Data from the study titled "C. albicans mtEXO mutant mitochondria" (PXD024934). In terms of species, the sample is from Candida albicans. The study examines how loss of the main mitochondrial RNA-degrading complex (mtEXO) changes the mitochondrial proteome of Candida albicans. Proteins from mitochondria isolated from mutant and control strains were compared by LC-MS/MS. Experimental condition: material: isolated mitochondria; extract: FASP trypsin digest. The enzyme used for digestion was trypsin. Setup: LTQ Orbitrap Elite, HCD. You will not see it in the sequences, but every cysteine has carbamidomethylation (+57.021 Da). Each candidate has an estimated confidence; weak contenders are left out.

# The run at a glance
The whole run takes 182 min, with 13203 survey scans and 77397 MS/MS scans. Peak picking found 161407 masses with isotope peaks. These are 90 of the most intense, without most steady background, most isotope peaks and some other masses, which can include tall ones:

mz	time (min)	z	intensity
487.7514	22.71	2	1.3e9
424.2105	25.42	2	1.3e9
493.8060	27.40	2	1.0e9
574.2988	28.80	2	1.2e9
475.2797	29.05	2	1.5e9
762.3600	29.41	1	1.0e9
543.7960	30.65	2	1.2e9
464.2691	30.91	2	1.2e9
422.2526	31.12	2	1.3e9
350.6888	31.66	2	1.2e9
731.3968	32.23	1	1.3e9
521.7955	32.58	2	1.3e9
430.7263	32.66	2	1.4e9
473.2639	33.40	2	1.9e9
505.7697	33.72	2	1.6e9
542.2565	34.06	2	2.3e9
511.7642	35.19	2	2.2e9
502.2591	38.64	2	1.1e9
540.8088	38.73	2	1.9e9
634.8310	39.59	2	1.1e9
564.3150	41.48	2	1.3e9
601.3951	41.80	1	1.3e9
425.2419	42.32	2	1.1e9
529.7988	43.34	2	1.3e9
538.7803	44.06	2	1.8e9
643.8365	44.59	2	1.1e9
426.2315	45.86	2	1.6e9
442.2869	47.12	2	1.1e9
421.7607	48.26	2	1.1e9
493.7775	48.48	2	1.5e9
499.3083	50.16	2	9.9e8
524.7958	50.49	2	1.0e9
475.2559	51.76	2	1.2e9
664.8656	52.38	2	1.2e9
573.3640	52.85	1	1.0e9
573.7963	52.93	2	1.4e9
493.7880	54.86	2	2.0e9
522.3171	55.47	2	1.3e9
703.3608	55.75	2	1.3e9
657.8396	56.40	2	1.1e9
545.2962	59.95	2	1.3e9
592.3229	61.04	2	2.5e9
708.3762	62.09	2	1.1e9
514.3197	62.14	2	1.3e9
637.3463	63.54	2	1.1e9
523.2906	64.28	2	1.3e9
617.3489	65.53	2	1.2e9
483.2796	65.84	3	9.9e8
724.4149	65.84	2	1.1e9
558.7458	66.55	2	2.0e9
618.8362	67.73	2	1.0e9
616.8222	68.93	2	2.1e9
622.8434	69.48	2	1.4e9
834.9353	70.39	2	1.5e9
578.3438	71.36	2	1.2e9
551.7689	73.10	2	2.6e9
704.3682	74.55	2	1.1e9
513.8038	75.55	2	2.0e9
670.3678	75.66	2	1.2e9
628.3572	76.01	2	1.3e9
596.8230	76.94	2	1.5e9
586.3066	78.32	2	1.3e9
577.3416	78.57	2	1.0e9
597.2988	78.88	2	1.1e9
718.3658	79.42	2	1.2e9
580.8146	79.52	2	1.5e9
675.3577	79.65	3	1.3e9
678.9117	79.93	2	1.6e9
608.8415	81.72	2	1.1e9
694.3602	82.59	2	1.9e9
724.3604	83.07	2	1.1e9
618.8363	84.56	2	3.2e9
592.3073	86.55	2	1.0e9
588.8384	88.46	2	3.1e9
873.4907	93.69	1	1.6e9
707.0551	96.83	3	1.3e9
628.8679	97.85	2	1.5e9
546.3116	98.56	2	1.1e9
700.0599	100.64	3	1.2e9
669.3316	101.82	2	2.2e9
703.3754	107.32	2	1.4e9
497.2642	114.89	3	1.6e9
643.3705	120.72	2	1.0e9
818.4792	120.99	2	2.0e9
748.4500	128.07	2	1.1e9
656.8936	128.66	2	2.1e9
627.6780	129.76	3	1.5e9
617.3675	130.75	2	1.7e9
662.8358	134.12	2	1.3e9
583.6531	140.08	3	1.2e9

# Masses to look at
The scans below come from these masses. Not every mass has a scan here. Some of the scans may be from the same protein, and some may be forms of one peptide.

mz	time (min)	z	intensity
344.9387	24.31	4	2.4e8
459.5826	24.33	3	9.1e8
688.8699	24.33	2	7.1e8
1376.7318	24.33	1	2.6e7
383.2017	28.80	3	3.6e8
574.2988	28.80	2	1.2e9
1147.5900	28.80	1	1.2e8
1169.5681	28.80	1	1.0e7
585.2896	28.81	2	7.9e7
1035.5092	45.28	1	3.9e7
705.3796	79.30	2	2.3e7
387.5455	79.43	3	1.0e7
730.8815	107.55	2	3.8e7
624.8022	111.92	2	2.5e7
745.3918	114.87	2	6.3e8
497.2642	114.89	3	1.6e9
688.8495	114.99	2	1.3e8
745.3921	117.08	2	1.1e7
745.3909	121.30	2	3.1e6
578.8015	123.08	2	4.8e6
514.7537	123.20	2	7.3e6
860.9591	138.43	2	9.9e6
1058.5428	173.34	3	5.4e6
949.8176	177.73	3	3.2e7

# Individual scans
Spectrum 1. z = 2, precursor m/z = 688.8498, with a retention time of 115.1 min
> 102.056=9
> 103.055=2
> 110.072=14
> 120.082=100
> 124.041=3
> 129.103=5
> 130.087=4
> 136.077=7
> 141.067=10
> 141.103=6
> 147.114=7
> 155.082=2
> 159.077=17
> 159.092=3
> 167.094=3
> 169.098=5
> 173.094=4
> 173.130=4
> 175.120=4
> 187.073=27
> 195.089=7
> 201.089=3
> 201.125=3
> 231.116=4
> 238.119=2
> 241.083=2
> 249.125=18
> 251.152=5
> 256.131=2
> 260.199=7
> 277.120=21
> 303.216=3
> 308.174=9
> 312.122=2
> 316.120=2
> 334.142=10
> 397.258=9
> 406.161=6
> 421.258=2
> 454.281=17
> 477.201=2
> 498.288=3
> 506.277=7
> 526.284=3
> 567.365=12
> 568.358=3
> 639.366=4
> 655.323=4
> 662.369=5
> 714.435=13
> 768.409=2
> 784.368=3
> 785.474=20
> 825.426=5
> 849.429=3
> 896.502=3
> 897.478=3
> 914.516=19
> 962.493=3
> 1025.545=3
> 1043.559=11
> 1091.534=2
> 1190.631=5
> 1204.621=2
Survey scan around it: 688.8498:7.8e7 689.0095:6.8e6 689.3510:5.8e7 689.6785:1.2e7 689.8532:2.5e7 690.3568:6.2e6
Likeliest peptide: GEFEEAFLGHLK 99%
Interpreted peaks:
- 102.056: imm E
- 110.072: imm H
- 120.082: imm F
- 129.103: y1-H2O
- 130.087: y1-NH3
- 147.114: y1
- 159.077: a2
- 167.094: GH-CO internal
- 173.094: EA-CO internal
- 187.073: b2
- 195.089: GH internal
- 201.089: EA internal
- 249.125: EF-CO internal
- 251.152: HL internal
- 260.199: y2
- 277.120: EF internal
- 308.174: LGH internal
- 334.142: b3
- 397.258: y3
- 406.161: EFE internal
- 421.258: LGHL internal
- 454.281: y4
- 477.201: FEEA internal
- 567.365: y5
- 714.435: y6
- 785.474: y7
- 896.502: y8-H2O
- 914.516: y8
- 1025.545: y9-H2O
- 1043.559: y9
- 1190.631: y10

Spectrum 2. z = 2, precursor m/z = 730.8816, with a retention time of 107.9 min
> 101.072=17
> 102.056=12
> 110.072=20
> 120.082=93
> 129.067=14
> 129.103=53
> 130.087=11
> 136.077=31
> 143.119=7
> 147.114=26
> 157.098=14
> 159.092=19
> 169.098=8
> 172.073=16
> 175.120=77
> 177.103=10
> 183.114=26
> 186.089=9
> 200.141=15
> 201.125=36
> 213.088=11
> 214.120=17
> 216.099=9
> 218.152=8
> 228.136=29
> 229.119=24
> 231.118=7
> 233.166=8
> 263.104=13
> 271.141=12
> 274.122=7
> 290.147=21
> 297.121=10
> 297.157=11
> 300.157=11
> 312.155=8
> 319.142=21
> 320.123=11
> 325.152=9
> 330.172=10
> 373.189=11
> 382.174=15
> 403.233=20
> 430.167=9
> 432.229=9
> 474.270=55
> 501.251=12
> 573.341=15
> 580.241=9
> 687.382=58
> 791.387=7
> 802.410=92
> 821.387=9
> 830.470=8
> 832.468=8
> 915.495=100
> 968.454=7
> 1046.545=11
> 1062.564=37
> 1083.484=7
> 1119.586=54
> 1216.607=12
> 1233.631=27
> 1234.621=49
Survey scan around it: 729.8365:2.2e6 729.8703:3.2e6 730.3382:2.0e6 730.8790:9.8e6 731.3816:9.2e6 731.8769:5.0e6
Likeliest peptide: AGVNGFLDNVALDR 99%
Interpreted peaks:
- 101.072: a2
- 120.082: imm F
- 129.067: b2
- 129.103: GV-CO internal
- 157.098: GV internal
- 172.073: NG internal
- 175.120: y1
- 200.141: a3
- 201.125: LD-CO internal
- 214.120: VN internal
- 228.136: b3
- 229.119: LD internal
- 271.141: GVN internal
- 290.147: y2
- 300.157: ALD internal
- 319.142: NGF internal
- 325.152: b4-NH3
- 382.174: b5-NH3
- 403.233: y3
- 432.229: NGFL internal
- 474.270: y4
- 573.341: y5
- 687.382: y6
- 802.410: y7
- 915.495: y8
- 1062.564: y9
- 1119.586: y10
- 1216.607: y11-NH3
- 1233.631: y11

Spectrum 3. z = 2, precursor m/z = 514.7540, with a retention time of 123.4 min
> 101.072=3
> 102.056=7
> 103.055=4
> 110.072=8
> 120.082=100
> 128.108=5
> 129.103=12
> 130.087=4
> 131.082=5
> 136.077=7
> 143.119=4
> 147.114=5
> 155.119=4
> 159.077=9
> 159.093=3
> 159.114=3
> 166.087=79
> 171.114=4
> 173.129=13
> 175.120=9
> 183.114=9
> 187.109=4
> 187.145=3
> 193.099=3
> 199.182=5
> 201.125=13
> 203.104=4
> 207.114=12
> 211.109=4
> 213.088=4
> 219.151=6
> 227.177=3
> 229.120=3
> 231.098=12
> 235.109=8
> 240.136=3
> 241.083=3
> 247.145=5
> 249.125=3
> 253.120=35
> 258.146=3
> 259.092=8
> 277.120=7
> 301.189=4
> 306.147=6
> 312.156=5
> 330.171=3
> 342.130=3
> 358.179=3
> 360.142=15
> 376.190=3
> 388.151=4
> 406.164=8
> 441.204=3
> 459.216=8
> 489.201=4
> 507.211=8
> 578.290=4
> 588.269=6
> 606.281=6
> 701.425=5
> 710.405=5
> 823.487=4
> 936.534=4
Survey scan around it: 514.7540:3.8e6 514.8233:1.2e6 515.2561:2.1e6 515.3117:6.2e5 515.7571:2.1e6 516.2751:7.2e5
Likeliest peptide: VTEEFVASF 99%
Interpreted peaks:
- 102.056: imm E
- 120.082: imm F
- 131.082: AS-CO internal
- 143.119: VA-CO internal
- 159.077: AS internal
- 166.087: y1
- 171.114: VA internal
- 173.129: a2
- 183.114: b2-H2O
- 201.125: b2
- 203.104: TE-CO internal
- 213.088: TE-H2O internal
- 219.151: FV-CO internal
- 231.098: TE internal
- 235.109: y2-H2O
- 240.136: VAS-H2O internal
- 241.083: EE-H2O internal
- 247.145: FV internal
- 249.125: EF-CO internal
- 253.120: y2
- 258.146: VAS internal
- 259.092: EE internal
- 277.120: EF internal
- 306.147: y3-H2O
- 312.156: b3-H2O
- 330.171: b3
- 342.130: TEE-H2O internal
- 358.179: EFV-H2O internal
- 360.142: TEE internal
- 376.190: EFV internal
- 388.151: EEF-H2O internal
- 406.164: EEF internal
- 441.204: b4-H2O
- 459.216: b4
- 507.211: TEEF internal
- 578.290: a5
- 588.269: b5-H2O
- 606.281: b5

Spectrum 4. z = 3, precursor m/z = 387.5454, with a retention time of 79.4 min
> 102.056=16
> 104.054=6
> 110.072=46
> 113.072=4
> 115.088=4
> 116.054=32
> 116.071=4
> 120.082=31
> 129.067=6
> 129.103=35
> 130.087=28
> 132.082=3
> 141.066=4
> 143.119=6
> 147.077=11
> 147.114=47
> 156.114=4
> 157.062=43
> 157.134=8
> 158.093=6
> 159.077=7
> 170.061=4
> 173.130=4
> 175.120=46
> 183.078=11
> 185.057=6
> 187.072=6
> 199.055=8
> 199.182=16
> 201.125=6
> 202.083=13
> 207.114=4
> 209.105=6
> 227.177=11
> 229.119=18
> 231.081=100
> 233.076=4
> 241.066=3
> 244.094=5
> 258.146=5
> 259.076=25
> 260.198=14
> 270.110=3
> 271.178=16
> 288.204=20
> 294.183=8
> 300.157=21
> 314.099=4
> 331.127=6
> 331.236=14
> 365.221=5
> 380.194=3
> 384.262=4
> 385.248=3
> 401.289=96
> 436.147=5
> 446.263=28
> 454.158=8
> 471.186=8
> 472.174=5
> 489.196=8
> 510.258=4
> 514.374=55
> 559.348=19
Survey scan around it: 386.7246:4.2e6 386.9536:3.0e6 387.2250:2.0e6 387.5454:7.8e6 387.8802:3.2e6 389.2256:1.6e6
Likeliest peptide: SNETGILDAIK 99%
Interpreted peaks:
- 102.056: imm E
- 129.103: y1-H2O
- 130.087: y1-NH3
- 147.114: y1
- 185.057: b2-NH3
- 202.083: b2
- 260.198: y2
- 314.099: b3-NH3
- 331.127: b3
- 331.236: y3
- 446.263: y4
- 471.186: b5-H2O
- 472.174: b5-NH3
- 489.196: b5
- 559.348: y5

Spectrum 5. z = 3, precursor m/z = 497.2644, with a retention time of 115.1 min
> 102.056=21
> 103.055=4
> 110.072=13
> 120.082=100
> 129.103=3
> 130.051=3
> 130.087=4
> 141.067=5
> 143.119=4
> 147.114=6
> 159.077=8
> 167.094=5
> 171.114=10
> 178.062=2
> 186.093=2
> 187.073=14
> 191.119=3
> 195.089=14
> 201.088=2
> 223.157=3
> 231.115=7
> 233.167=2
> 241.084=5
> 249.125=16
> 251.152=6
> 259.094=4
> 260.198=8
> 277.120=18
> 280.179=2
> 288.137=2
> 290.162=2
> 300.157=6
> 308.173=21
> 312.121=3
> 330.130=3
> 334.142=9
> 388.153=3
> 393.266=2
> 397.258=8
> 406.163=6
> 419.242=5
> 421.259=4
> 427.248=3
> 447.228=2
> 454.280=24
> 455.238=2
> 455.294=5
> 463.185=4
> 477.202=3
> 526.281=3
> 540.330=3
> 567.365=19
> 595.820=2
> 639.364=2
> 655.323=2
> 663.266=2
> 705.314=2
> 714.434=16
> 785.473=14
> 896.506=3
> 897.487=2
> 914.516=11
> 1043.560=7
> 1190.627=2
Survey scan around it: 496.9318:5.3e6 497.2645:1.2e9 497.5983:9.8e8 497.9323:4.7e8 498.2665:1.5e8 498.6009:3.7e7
Relative to scan 1, this peptide measures about 113.09 Da heavier. The peaks in common include scan 1's y3, y4, y5, y6, y7, y8, y9 and y10. Moved by the same mass: that scan's b2 to 300.157 (b3 here), b3 to 447.228 (b4 here).
Likeliest peptide: IGEFEEAFLGHLK 99%
Interpreted peaks:
- 102.056: imm E
- 110.072: imm H
- 120.082: imm F
- 129.103: y1-H2O
- 130.087: y1-NH3
- 143.119: a2
- 147.114: y1
- 159.077: GE-CO internal
- 167.094: GH-CO internal
- 171.114: b2
- 187.073: GE internal
- 195.089: GH internal
- 201.088: EA internal
- 223.157: HL-CO internal
- 241.084: EE-H2O internal
- 249.125: EF-CO internal
- 251.152: HL internal
- 259.094: EE internal
- 260.198: y2
- 277.120: EF internal
- 300.157: b3
- 308.173: LGH internal
- 312.121: EEA-H2O internal
- 330.130: EEA internal
- 334.142: GEF internal
- 388.153: EFE-H2O internal
- 397.258: y3
- 406.163: EFE internal
- 421.259: LGHL internal
- 447.228: b4
- 454.280: y4
- 463.185: GEFE internal
- 477.202: FEEA internal
- 567.365: y5
- 595.820: y10^2
- 705.314: b6
- 714.434: y6
- 785.473: y7
- 896.506: y8-H2O
- 897.487: y8-NH3
- 914.516: y8
- 1043.560: y9
- 1190.627: y10

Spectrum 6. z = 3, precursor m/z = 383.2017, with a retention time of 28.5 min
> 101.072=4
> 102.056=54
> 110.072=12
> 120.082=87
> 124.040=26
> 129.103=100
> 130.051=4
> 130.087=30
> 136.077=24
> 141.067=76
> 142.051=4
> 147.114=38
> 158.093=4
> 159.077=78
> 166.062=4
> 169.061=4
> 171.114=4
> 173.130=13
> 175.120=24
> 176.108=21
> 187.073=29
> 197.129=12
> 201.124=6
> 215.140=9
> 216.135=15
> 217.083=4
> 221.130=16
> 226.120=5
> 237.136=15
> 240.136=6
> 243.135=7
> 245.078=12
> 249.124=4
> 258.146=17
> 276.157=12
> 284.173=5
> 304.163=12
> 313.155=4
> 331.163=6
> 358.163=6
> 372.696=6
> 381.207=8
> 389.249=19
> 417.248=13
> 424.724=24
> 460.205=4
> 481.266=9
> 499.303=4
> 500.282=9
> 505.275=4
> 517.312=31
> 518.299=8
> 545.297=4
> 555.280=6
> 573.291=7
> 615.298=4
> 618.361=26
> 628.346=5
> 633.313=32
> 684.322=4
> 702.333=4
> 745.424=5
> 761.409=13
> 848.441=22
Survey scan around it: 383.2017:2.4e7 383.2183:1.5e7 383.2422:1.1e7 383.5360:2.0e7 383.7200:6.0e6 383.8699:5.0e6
Likeliest peptide: GELSKDELEK 99%
Interpreted peaks:
- 102.056: imm E
- 129.103: y1-H2O
- 130.087: y1-NH3
- 147.114: y1
- 159.077: a2
- 169.061: b2-H2O
- 187.073: b2
- 258.146: b5^2
- 276.157: y2
- 313.155: SKD-H2O internal
- 331.163: SKD internal
- 358.163: DEL internal
- 372.696: y6-NH3^2
- 381.207: y6^2
- 424.724: y7^2
- 460.205: SKDE internal
- 481.266: y8^2
- 615.298: y5-H2O
- 633.313: y5
- 761.409: y6
- 848.441: y7

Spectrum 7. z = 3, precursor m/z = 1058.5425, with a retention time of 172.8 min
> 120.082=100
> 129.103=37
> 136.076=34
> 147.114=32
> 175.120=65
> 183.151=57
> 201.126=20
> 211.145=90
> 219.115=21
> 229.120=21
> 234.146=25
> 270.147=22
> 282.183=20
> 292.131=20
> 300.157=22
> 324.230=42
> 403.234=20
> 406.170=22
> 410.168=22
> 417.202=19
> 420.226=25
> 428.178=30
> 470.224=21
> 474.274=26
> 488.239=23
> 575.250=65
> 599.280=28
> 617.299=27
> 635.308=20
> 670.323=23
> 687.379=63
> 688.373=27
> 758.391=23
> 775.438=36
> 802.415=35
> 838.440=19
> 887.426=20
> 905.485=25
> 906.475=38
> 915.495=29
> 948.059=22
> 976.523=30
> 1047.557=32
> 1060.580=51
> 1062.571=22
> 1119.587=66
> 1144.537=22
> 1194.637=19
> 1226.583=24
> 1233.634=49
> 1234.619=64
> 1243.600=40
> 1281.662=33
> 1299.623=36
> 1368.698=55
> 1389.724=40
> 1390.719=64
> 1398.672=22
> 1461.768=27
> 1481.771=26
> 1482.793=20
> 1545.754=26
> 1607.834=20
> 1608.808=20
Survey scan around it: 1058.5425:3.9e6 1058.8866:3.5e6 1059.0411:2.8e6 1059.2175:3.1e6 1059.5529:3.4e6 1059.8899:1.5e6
Against scan 2, the neutral mass is about 1712.86 Da heavier. Shared peaks include scan 2's y3, y4, y6, y7, y8, y9, y10 and y11.
Likeliest peptide: QYNPLAAEEQVPLIFAGVNGFLDNVALDR 90%
Interpreted peaks:
- 120.082: imm F
- 136.076: imm Y
- 175.120: y1
- 282.183: PLA internal
- 292.131: b2
- 300.157: ALD internal
- 324.230: PLI internal
- 403.234: y3
- 406.170: b3
- 474.274: y4
- 599.280: b5-NH3
- 670.323: b6-NH3
- 687.379: y6
- 758.391: b7
- 802.415: y7
- 887.426: b8
- 915.495: y8
- 1062.571: y9
- 1119.587: y10
- 1144.537: b10
- 1226.583: b11-NH3
- 1233.634: y11
- 1243.600: b11
- 1389.724: y13
- 1390.719: y13 iso1
- 1607.834: y15

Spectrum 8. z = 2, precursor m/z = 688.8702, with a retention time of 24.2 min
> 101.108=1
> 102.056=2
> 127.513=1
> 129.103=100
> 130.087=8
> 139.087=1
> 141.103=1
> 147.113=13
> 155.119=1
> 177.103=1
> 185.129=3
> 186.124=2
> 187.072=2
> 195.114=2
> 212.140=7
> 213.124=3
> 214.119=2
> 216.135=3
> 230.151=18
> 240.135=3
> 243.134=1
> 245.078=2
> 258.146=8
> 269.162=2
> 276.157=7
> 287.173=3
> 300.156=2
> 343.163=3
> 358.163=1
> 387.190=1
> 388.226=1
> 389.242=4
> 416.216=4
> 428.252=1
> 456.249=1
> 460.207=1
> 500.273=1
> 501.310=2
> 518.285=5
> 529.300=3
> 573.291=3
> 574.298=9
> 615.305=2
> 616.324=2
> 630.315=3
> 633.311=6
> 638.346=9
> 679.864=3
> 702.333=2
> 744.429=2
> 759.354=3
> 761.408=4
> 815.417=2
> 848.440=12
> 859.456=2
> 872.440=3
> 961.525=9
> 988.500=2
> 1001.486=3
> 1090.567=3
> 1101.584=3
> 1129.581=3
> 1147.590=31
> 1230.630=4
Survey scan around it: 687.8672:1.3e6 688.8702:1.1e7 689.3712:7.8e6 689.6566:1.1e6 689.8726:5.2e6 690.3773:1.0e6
Compared with scan 6, the neutral mass is about 229.14 Da heavier. Shared peaks include that scan's y1, y2, y5, y6 and y7. Moved by the same mass: scan 6's b2 to 416.216 (b4 here).
Likeliest peptide: TKGELSKDELEK 99%
Interpreted peaks:
- 101.108: imm K
- 102.056: imm E
- 129.103: y1-H2O
- 130.087: y1-NH3
- 147.113: y1
- 186.124: KG internal
- 187.072: GE internal
- 212.140: b2-H2O
- 213.124: b2-NH3
- 216.135: SK internal
- 230.151: b2
- 243.134: EL internal
- 245.078: DE internal
- 258.146: y2-H2O
- 269.162: b3-H2O
- 276.157: y2
- 287.173: b3
- 300.156: b6-NH3^2
- 358.163: DEL internal
- 387.190: GELS internal
- 389.242: y3
- 416.216: b4
- 428.252: KGEL internal
- 460.207: SKDE internal
- 500.273: y4-H2O
- 518.285: y4
- 529.300: b5
- 574.298: y10^2
- 615.305: y5-H2O
- 633.311: y5
- 638.346: y11^2
- 679.864: prec-H2O^2
- 744.429: b7
- 761.408: y6
- 848.440: y7
- 859.456: b8
- 961.525: y8
- 988.500: b9
- 1090.567: y9
- 1101.584: b10
- 1129.581: y10-H2O
- 1147.590: y10
- 1230.630: b11

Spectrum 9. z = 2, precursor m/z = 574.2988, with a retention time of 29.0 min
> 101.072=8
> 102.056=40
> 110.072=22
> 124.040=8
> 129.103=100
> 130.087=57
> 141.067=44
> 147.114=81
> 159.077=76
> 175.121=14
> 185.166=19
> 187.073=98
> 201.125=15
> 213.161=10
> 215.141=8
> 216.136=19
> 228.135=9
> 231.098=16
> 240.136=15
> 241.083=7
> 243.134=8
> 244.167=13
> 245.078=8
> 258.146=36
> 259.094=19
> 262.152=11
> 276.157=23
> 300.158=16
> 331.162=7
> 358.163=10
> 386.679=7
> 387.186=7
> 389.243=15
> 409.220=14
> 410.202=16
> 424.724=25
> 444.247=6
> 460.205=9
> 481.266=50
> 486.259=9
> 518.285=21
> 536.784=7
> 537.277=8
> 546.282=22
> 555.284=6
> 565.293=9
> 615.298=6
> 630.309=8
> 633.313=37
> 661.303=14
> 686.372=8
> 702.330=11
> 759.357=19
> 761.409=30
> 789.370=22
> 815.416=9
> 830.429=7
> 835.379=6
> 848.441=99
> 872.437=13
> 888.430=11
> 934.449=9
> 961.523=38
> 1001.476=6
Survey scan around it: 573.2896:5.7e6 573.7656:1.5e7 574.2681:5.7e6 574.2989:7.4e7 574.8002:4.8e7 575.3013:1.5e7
Same neutral mass as scan 6, in a different charge state and at about the same time. The peaks in common include scan 6's b5^2, y1, y2, y5, y6, y7, y7^2 and y8^2.
Likeliest peptide: GELSKDELEK 99%
Interpreted peaks:
- 102.056: imm E
- 129.103: y1-H2O
- 130.087: y1-NH3
- 147.114: y1
- 159.077: a2
- 187.073: b2
- 201.125: LS internal
- 215.141: EL-CO internal
- 216.136: SK internal
- 243.134: EL internal
- 245.078: DE internal
- 258.146: b5^2
- 276.157: y2
- 300.158: b3
- 331.162: SKD internal
- 358.163: DEL internal
- 387.186: b4
- 389.243: y3
- 424.724: y7^2
- 444.247: LSKD internal
- 460.205: SKDE internal
- 481.266: y8^2
- 486.259: KDEL internal
- 518.285: y4
- 536.784: y9-H2O^2
- 537.277: y9-NH3^2
- 565.293: prec-H2O^2
- 615.298: y5-H2O
- 630.309: b6
- 633.313: y5
- 759.357: b7
- 761.409: y6
- 830.429: y7-H2O
- 848.441: y7
- 872.437: b8
- 961.523: y8
- 1001.476: b9

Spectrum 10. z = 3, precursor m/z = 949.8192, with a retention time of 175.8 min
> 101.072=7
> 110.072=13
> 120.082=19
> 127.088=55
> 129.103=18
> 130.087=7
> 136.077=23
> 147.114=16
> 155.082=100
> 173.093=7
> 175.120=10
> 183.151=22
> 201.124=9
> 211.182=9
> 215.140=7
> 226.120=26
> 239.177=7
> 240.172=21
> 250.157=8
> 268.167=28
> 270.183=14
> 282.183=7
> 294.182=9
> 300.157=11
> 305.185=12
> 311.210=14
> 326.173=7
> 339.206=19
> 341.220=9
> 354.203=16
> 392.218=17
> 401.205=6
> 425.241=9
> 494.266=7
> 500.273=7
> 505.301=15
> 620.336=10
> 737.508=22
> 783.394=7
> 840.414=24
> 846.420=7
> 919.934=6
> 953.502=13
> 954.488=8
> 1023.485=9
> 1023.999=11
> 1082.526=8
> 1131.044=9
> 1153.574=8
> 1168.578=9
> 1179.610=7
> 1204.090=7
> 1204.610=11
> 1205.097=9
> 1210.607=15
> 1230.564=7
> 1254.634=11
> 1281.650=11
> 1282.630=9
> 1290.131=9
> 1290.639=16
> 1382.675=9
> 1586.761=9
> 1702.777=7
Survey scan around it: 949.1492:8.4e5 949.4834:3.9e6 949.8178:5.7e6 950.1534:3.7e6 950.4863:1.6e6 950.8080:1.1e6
Likeliest peptide: no reliable match

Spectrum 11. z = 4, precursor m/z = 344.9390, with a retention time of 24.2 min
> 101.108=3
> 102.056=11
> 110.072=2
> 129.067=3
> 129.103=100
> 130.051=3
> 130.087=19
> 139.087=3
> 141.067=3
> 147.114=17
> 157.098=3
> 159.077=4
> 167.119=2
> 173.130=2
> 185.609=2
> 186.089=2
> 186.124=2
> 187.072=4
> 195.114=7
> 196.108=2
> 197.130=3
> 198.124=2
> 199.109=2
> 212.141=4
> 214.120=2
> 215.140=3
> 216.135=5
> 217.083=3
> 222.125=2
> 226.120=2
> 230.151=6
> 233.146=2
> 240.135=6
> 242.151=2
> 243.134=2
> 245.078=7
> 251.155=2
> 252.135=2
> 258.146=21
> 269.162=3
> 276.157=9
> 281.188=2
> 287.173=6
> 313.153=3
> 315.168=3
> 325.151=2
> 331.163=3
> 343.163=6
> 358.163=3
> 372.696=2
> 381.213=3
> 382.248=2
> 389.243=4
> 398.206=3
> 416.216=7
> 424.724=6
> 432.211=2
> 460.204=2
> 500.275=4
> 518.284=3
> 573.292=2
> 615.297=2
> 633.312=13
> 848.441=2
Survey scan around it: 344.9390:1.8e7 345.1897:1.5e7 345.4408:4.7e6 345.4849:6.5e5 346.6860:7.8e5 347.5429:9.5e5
Same neutral mass as scan 8, in a different charge state and at about the same time. The peaks in common include that scan's b3, b4, y1, y2, y3, y4, y5 and y7.
Likeliest peptide: TKGELSKDELEK 99%
Interpreted peaks:
- 101.108: imm K
- 102.056: imm E
- 129.103: y1-H2O
- 130.087: y1-NH3
- 147.114: y1
- 212.141: b2-H2O
- 230.151: b2
- 258.146: y2-H2O
- 269.162: b3-H2O
- 276.157: y2
- 287.173: b3
- 313.153: SKD-H2O internal
- 315.168: KGE internal
- 331.163: SKD internal
- 358.163: DEL internal
- 372.696: y6-NH3^2
- 389.243: y3
- 398.206: b4-H2O
- 416.216: b4
- 424.724: y7^2
- 460.204: SKDE internal
- 500.275: y4-H2O
- 518.284: y4
- 615.297: y5-H2O
- 633.312: y5
- 848.441: y7

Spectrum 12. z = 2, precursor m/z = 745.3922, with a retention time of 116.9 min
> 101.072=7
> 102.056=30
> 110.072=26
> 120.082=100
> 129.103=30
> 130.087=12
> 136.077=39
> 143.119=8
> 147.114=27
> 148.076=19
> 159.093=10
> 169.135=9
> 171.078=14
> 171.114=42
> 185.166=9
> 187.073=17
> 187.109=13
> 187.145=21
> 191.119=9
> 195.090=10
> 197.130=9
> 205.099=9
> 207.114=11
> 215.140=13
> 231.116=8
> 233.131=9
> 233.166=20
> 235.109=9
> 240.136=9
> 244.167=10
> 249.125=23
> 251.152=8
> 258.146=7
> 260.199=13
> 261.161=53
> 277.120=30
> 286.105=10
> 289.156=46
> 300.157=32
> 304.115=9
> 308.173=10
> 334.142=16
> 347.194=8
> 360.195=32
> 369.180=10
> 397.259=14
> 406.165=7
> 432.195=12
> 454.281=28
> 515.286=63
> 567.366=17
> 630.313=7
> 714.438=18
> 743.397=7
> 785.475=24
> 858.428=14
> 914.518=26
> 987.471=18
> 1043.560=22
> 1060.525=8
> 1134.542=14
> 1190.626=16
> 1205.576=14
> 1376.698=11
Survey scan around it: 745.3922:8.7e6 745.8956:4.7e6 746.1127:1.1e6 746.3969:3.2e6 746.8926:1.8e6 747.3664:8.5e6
Same neutral mass as scan 5, in a different charge state, but 2 min later. Recurring here: scan 5's y3, y4, y5, y6, y7, y8, y9 and y10.
Likeliest peptide: IGEFEEAFLGHLK 99%
Interpreted peaks:
- 102.056: imm E
- 110.072: imm H
- 120.082: imm F
- 129.103: y1-H2O
- 130.087: y1-NH3
- 143.119: a2
- 147.114: y1
- 171.114: b2
- 260.199: y2
- 300.157: b3
- 308.173: LGH internal
- 334.142: GEF internal
- 397.259: y3
- 406.165: EFE internal
- 454.281: y4
- 567.366: y5
- 714.438: y6
- 785.475: y7
- 914.518: y8
- 1043.560: y9
- 1190.626: y10
- 1376.698: y12

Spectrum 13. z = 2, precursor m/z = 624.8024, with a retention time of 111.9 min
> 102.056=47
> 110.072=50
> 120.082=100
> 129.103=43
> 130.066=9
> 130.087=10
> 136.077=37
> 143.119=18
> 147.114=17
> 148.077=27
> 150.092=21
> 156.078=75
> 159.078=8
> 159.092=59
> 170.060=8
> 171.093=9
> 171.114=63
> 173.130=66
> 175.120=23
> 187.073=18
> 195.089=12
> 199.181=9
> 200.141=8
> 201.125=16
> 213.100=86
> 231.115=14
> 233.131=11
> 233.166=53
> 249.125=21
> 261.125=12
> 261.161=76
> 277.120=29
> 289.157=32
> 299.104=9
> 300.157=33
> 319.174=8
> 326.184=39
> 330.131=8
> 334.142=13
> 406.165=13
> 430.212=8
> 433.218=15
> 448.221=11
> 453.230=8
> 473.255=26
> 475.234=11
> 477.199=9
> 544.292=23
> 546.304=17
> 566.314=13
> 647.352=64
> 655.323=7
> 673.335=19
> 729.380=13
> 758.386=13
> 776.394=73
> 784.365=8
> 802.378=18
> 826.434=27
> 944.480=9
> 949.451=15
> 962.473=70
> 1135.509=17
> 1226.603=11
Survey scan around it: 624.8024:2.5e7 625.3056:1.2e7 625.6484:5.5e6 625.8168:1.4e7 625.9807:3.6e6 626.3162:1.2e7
Against scan 12, this peptide measures about 241.18 Da lighter. Shared peaks include scan 12's b2 and b3. Moved by the same mass: that scan's y3 to 156.078 (y1 here), y4 to 213.100 (y2 here), y5 to 326.184 (y3 here), y6 to 473.255 (y4 here), y7 to 544.292 (y5 here).
Likeliest peptide: IGEFEEAFLGH 99%
Interpreted peaks:
- 102.056: imm E
- 110.072: imm H
- 120.082: imm F
- 143.119: a2
- 156.078: y1
- 171.114: b2
- 195.089: y2-H2O
- 213.100: y2
- 300.157: b3
- 326.184: y3
- 330.131: EEA internal
- 334.142: GEF internal
- 406.165: EFE internal
- 473.255: y4
- 477.199: FEEA internal
- 544.292: y5
- 655.323: y6-H2O
- 673.335: y6
- 784.365: y7-H2O
- 802.378: y7
- 949.451: y8
- 1135.509: y10

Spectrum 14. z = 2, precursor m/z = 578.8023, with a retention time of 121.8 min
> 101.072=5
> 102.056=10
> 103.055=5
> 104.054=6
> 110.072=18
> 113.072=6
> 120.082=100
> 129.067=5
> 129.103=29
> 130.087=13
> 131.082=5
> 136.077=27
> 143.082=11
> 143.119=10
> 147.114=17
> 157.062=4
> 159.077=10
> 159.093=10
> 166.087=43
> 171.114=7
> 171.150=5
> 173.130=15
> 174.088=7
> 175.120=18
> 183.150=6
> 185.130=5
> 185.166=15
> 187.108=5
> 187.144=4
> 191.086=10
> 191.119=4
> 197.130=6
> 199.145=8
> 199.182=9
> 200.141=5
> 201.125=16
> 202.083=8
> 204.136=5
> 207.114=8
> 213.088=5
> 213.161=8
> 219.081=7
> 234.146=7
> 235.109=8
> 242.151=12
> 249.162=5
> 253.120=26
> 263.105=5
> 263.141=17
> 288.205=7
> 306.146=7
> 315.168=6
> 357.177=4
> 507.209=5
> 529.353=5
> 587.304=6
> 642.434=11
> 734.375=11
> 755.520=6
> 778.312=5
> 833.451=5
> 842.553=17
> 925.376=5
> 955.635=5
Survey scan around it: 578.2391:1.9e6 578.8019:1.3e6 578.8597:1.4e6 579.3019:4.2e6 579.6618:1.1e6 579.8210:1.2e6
Relative to scan 3, this peptide measures about 128.10 Da heavier. Recurring here: scan 3's y1 and y2. Shifted by that mass: scan 3's b4 to 587.304 (b5 here), b5 to 734.375 (b6 here).
Likeliest peptide: KVTEEFVASF 99%
Interpreted peaks:
- 102.056: imm E
- 120.082: imm F
- 166.087: y1
- 235.109: y2-H2O
- 253.120: y2
- 306.146: y3-H2O
- 507.209: TEEF internal
- 587.304: b5
- 734.375: b6
- 833.451: b7
Likely also present: NSLSIIQLIR, charge 2, m/z 578.86; its peaks: y1 175.120, b2 202.083, y2 288.205, b3 315.168, y4 529.353, y5 642.434, y6 755.520, y7 842.553, y8 955.635

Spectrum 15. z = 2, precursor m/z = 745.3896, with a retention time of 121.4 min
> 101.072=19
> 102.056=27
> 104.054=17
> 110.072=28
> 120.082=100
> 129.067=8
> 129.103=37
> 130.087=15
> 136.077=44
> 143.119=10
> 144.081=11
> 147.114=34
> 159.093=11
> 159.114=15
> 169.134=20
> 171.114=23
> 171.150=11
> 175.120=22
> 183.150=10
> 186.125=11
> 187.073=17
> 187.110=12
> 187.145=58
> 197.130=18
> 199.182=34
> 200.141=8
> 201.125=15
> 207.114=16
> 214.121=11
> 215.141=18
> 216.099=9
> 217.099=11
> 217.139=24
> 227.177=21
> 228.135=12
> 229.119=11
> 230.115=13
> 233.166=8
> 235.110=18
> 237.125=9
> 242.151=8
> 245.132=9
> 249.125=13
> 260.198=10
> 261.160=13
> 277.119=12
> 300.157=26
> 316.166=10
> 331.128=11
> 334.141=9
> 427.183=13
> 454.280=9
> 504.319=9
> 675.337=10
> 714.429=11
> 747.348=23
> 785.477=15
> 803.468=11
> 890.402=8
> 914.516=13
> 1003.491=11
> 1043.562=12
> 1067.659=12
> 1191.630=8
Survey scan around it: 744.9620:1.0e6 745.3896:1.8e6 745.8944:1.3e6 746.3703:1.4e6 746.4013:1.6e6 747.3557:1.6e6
The same precursor as scan 12, but 5 min later. Recurring here: that scan's b3, y1, y2, y4, y6, y7, y8 and y9.
Likeliest peptide: IGEFEEAFLGHLK 99%
Interpreted peaks:
- 102.056: imm E
- 110.072: imm H
- 120.082: imm F
- 129.103: y1-H2O
- 130.087: y1-NH3
- 143.119: a2
- 147.114: y1
- 171.114: b2
- 260.198: y2
- 300.157: b3
- 334.141: GEF internal
- 454.280: y4
- 714.429: y6
- 785.477: y7
- 914.516: y8
- 1043.562: y9

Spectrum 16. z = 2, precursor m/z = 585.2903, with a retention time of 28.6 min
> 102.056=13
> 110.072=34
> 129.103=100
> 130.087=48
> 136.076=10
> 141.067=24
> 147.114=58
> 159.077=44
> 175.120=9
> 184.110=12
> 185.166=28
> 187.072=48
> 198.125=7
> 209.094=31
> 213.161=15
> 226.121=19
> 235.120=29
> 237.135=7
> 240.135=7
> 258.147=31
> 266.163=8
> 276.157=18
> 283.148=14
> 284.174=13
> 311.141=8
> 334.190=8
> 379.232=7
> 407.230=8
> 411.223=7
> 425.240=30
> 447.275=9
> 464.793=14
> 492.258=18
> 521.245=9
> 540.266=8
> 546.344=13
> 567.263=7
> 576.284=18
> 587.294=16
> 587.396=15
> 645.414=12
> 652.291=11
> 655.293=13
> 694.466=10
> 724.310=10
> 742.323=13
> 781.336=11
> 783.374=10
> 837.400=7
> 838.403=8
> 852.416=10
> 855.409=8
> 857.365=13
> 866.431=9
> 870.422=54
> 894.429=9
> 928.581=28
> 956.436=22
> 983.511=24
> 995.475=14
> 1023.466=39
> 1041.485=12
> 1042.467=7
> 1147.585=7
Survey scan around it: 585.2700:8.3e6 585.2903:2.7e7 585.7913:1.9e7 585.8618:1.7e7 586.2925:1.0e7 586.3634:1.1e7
Compared with scan 6, this peptide measures about 21.98 Da heavier. The peaks in common include scan 6's b2, b5^2, y1 and y2. Moved by the same mass, divided by the ion's charge: that scan's y5 to 655.293, y7 to 870.422, y8^2 to 492.258.
Likeliest peptide: GELSKDELEK and a sodium ion in place of a proton (+21.982 Da), position not fixed by the fragments 90%
Interpreted peaks:
- 102.056: imm E
- 129.103: y1-H2O
- 130.087: y1-NH3
- 147.114: y1
- 159.077: a2
- 187.072: b2
- 258.147: b5^2
- 276.157: y2
- 492.258: y8^2
- 576.284: prec-H2O^2
- 652.291: b6
- 655.293: y5
- 781.336: b7
- 852.416: y7-H2O
- 866.431: a8
- 870.422: y7
- 894.429: b8
- 983.511: y8
- 995.475: a9
- 1023.466: b9

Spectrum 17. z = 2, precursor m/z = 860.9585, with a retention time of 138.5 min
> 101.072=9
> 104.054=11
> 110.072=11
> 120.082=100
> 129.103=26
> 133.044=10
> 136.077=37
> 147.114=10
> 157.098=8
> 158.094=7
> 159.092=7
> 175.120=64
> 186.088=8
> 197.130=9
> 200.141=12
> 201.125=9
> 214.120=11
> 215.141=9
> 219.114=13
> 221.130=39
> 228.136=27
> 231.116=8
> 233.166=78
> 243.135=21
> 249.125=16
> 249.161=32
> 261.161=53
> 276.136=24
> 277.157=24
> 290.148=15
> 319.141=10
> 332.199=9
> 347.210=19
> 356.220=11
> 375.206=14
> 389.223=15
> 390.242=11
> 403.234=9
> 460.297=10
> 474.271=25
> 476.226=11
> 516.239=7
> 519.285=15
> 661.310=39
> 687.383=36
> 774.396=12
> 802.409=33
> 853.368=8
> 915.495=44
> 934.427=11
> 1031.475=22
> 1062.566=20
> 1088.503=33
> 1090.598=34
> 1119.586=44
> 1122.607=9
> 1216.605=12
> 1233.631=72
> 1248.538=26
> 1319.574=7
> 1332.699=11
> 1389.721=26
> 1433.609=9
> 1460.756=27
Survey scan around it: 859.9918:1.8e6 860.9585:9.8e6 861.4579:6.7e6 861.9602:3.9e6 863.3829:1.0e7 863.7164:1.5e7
Against scan 2, this peptide measures about 260.15 Da heavier. Recurring here: scan 2's y3, y4, y6, y7, y8, y9, y10 and y11. Moved by the same mass: scan 2's b2 to 389.223 (b4 here).
Likeliest peptide: IFAGVNGFLDNVALDR 99%
Interpreted peaks:
- 120.082: imm F
- 129.103: GV-CO internal
- 157.098: GV internal
- 158.094: y1-NH3
- 175.120: y1
- 214.120: VN internal
- 219.114: FA internal
- 228.136: AGV internal
- 233.166: a2
- 261.161: b2
- 276.136: FAG internal
- 290.148: y2
- 319.141: NGF internal
- 332.199: b3
- 375.206: FAGV internal
- 389.223: b4
- 403.234: y3
- 474.271: y4
- 687.383: y6
- 802.409: y7
- 915.495: y8
- 1062.566: y9
- 1119.586: y10
- 1216.605: y11-NH3
- 1233.631: y11
- 1332.699: y12
- 1389.721: y13
- 1460.756: y14

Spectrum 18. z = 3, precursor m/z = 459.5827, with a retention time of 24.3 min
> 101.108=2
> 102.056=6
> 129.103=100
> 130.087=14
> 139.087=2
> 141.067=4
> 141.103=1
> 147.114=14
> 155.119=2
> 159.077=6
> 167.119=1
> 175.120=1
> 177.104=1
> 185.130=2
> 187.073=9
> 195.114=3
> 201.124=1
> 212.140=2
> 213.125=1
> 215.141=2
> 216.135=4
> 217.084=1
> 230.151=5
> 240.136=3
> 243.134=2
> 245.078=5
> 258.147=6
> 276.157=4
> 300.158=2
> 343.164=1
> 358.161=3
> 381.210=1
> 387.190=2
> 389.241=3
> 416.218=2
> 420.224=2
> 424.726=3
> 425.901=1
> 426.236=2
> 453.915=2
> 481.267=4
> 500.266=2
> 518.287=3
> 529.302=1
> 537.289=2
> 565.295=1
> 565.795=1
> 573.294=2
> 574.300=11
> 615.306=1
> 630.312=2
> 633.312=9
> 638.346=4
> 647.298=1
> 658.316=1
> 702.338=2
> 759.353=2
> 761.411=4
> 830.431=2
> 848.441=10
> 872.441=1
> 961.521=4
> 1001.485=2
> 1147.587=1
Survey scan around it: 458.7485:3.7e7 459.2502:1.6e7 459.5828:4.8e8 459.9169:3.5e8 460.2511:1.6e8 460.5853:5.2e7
Same neutral mass as scan 8, in a different charge state and at about the same time. Shared peaks include scan 8's y4, y5, y6, y7, y8, y10, y10^2 and y11^2.
Likeliest peptide: TKGELSKDELEK 99%
Interpreted peaks:
- 101.108: imm K
- 102.056: imm E
- 129.103: y1-H2O
- 130.087: y1-NH3
- 147.114: y1
- 212.140: b2-H2O
- 213.125: b2-NH3
- 230.151: b2
- 258.147: y2-H2O
- 276.157: y2
- 300.158: b6-NH3^2
- 358.161: DEL internal
- 381.210: y6^2
- 387.190: GELS internal
- 389.241: y3
- 416.218: b4
- 424.726: y7^2
- 425.901: y11^3
- 426.236: y11^3 iso1
- 453.915: prec-NH3^3
- 481.267: y8^2
- 518.287: y4
- 529.302: b5
- 565.295: y10-H2O^2
- 565.795: y10-H2O^2 iso1
- 574.300: y10^2
- 615.306: y5-H2O
- 633.312: y5
- 638.346: y11^2
- 761.411: y6
- 830.431: y7-H2O
- 848.441: y7
- 961.521: y8
- 1147.587: y10

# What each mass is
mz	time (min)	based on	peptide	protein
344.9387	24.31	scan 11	TKGELSKDELEK	ATP1
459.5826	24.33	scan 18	TKGELSKDELEK	ATP1
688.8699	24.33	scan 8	TKGELSKDELEK	ATP1
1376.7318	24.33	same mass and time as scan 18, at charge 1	TKGELSKDELEK	ATP1
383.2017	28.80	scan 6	GELSKDELEK	ATP1
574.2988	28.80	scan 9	GELSKDELEK	ATP1
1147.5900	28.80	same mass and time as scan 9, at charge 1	GELSKDELEK	ATP1
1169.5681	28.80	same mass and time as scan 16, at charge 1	GELSKDELEK with a sodium ion in place of a proton (+21.982 Da); the site is not settled	ATP1
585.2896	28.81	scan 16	GELSKDELEK with a sodium ion in place of a proton (+21.982 Da) (unlocalised)	ATP1
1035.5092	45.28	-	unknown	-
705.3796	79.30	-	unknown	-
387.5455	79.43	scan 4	SNETGILDAIK	ATP1
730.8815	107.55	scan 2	AGVNGFLDNVALDR	ATP1
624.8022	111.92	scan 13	IGEFEEAFLGH	ATP1
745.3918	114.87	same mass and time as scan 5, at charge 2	IGEFEEAFLGHLK	ATP1
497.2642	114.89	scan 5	IGEFEEAFLGHLK	ATP1
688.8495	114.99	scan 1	GEFEEAFLGHLK	ATP1
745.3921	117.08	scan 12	IGEFEEAFLGHLK	ATP1
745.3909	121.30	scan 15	IGEFEEAFLGHLK	ATP1
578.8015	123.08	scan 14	KVTEEFVASF	ATP1
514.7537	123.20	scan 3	VTEEFVASF	ATP1
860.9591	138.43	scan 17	IFAGVNGFLDNVALDR	ATP1
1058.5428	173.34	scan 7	QYNPLAAEEQVPLIFAGVNGFLDNVALDR	ATP1
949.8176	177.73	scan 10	unknown	-

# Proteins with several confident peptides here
- Scans 1, 2, 3, 4, 5, 6, 7, 8, 9, 11, 12, 13, 14, 15, 16, 17 and 18: 11 peptides of ATP synthase subunit alpha (ATP1, A0A1D8PDC4). These scans cover residues 470-534 and 537-546 of its 546 residues.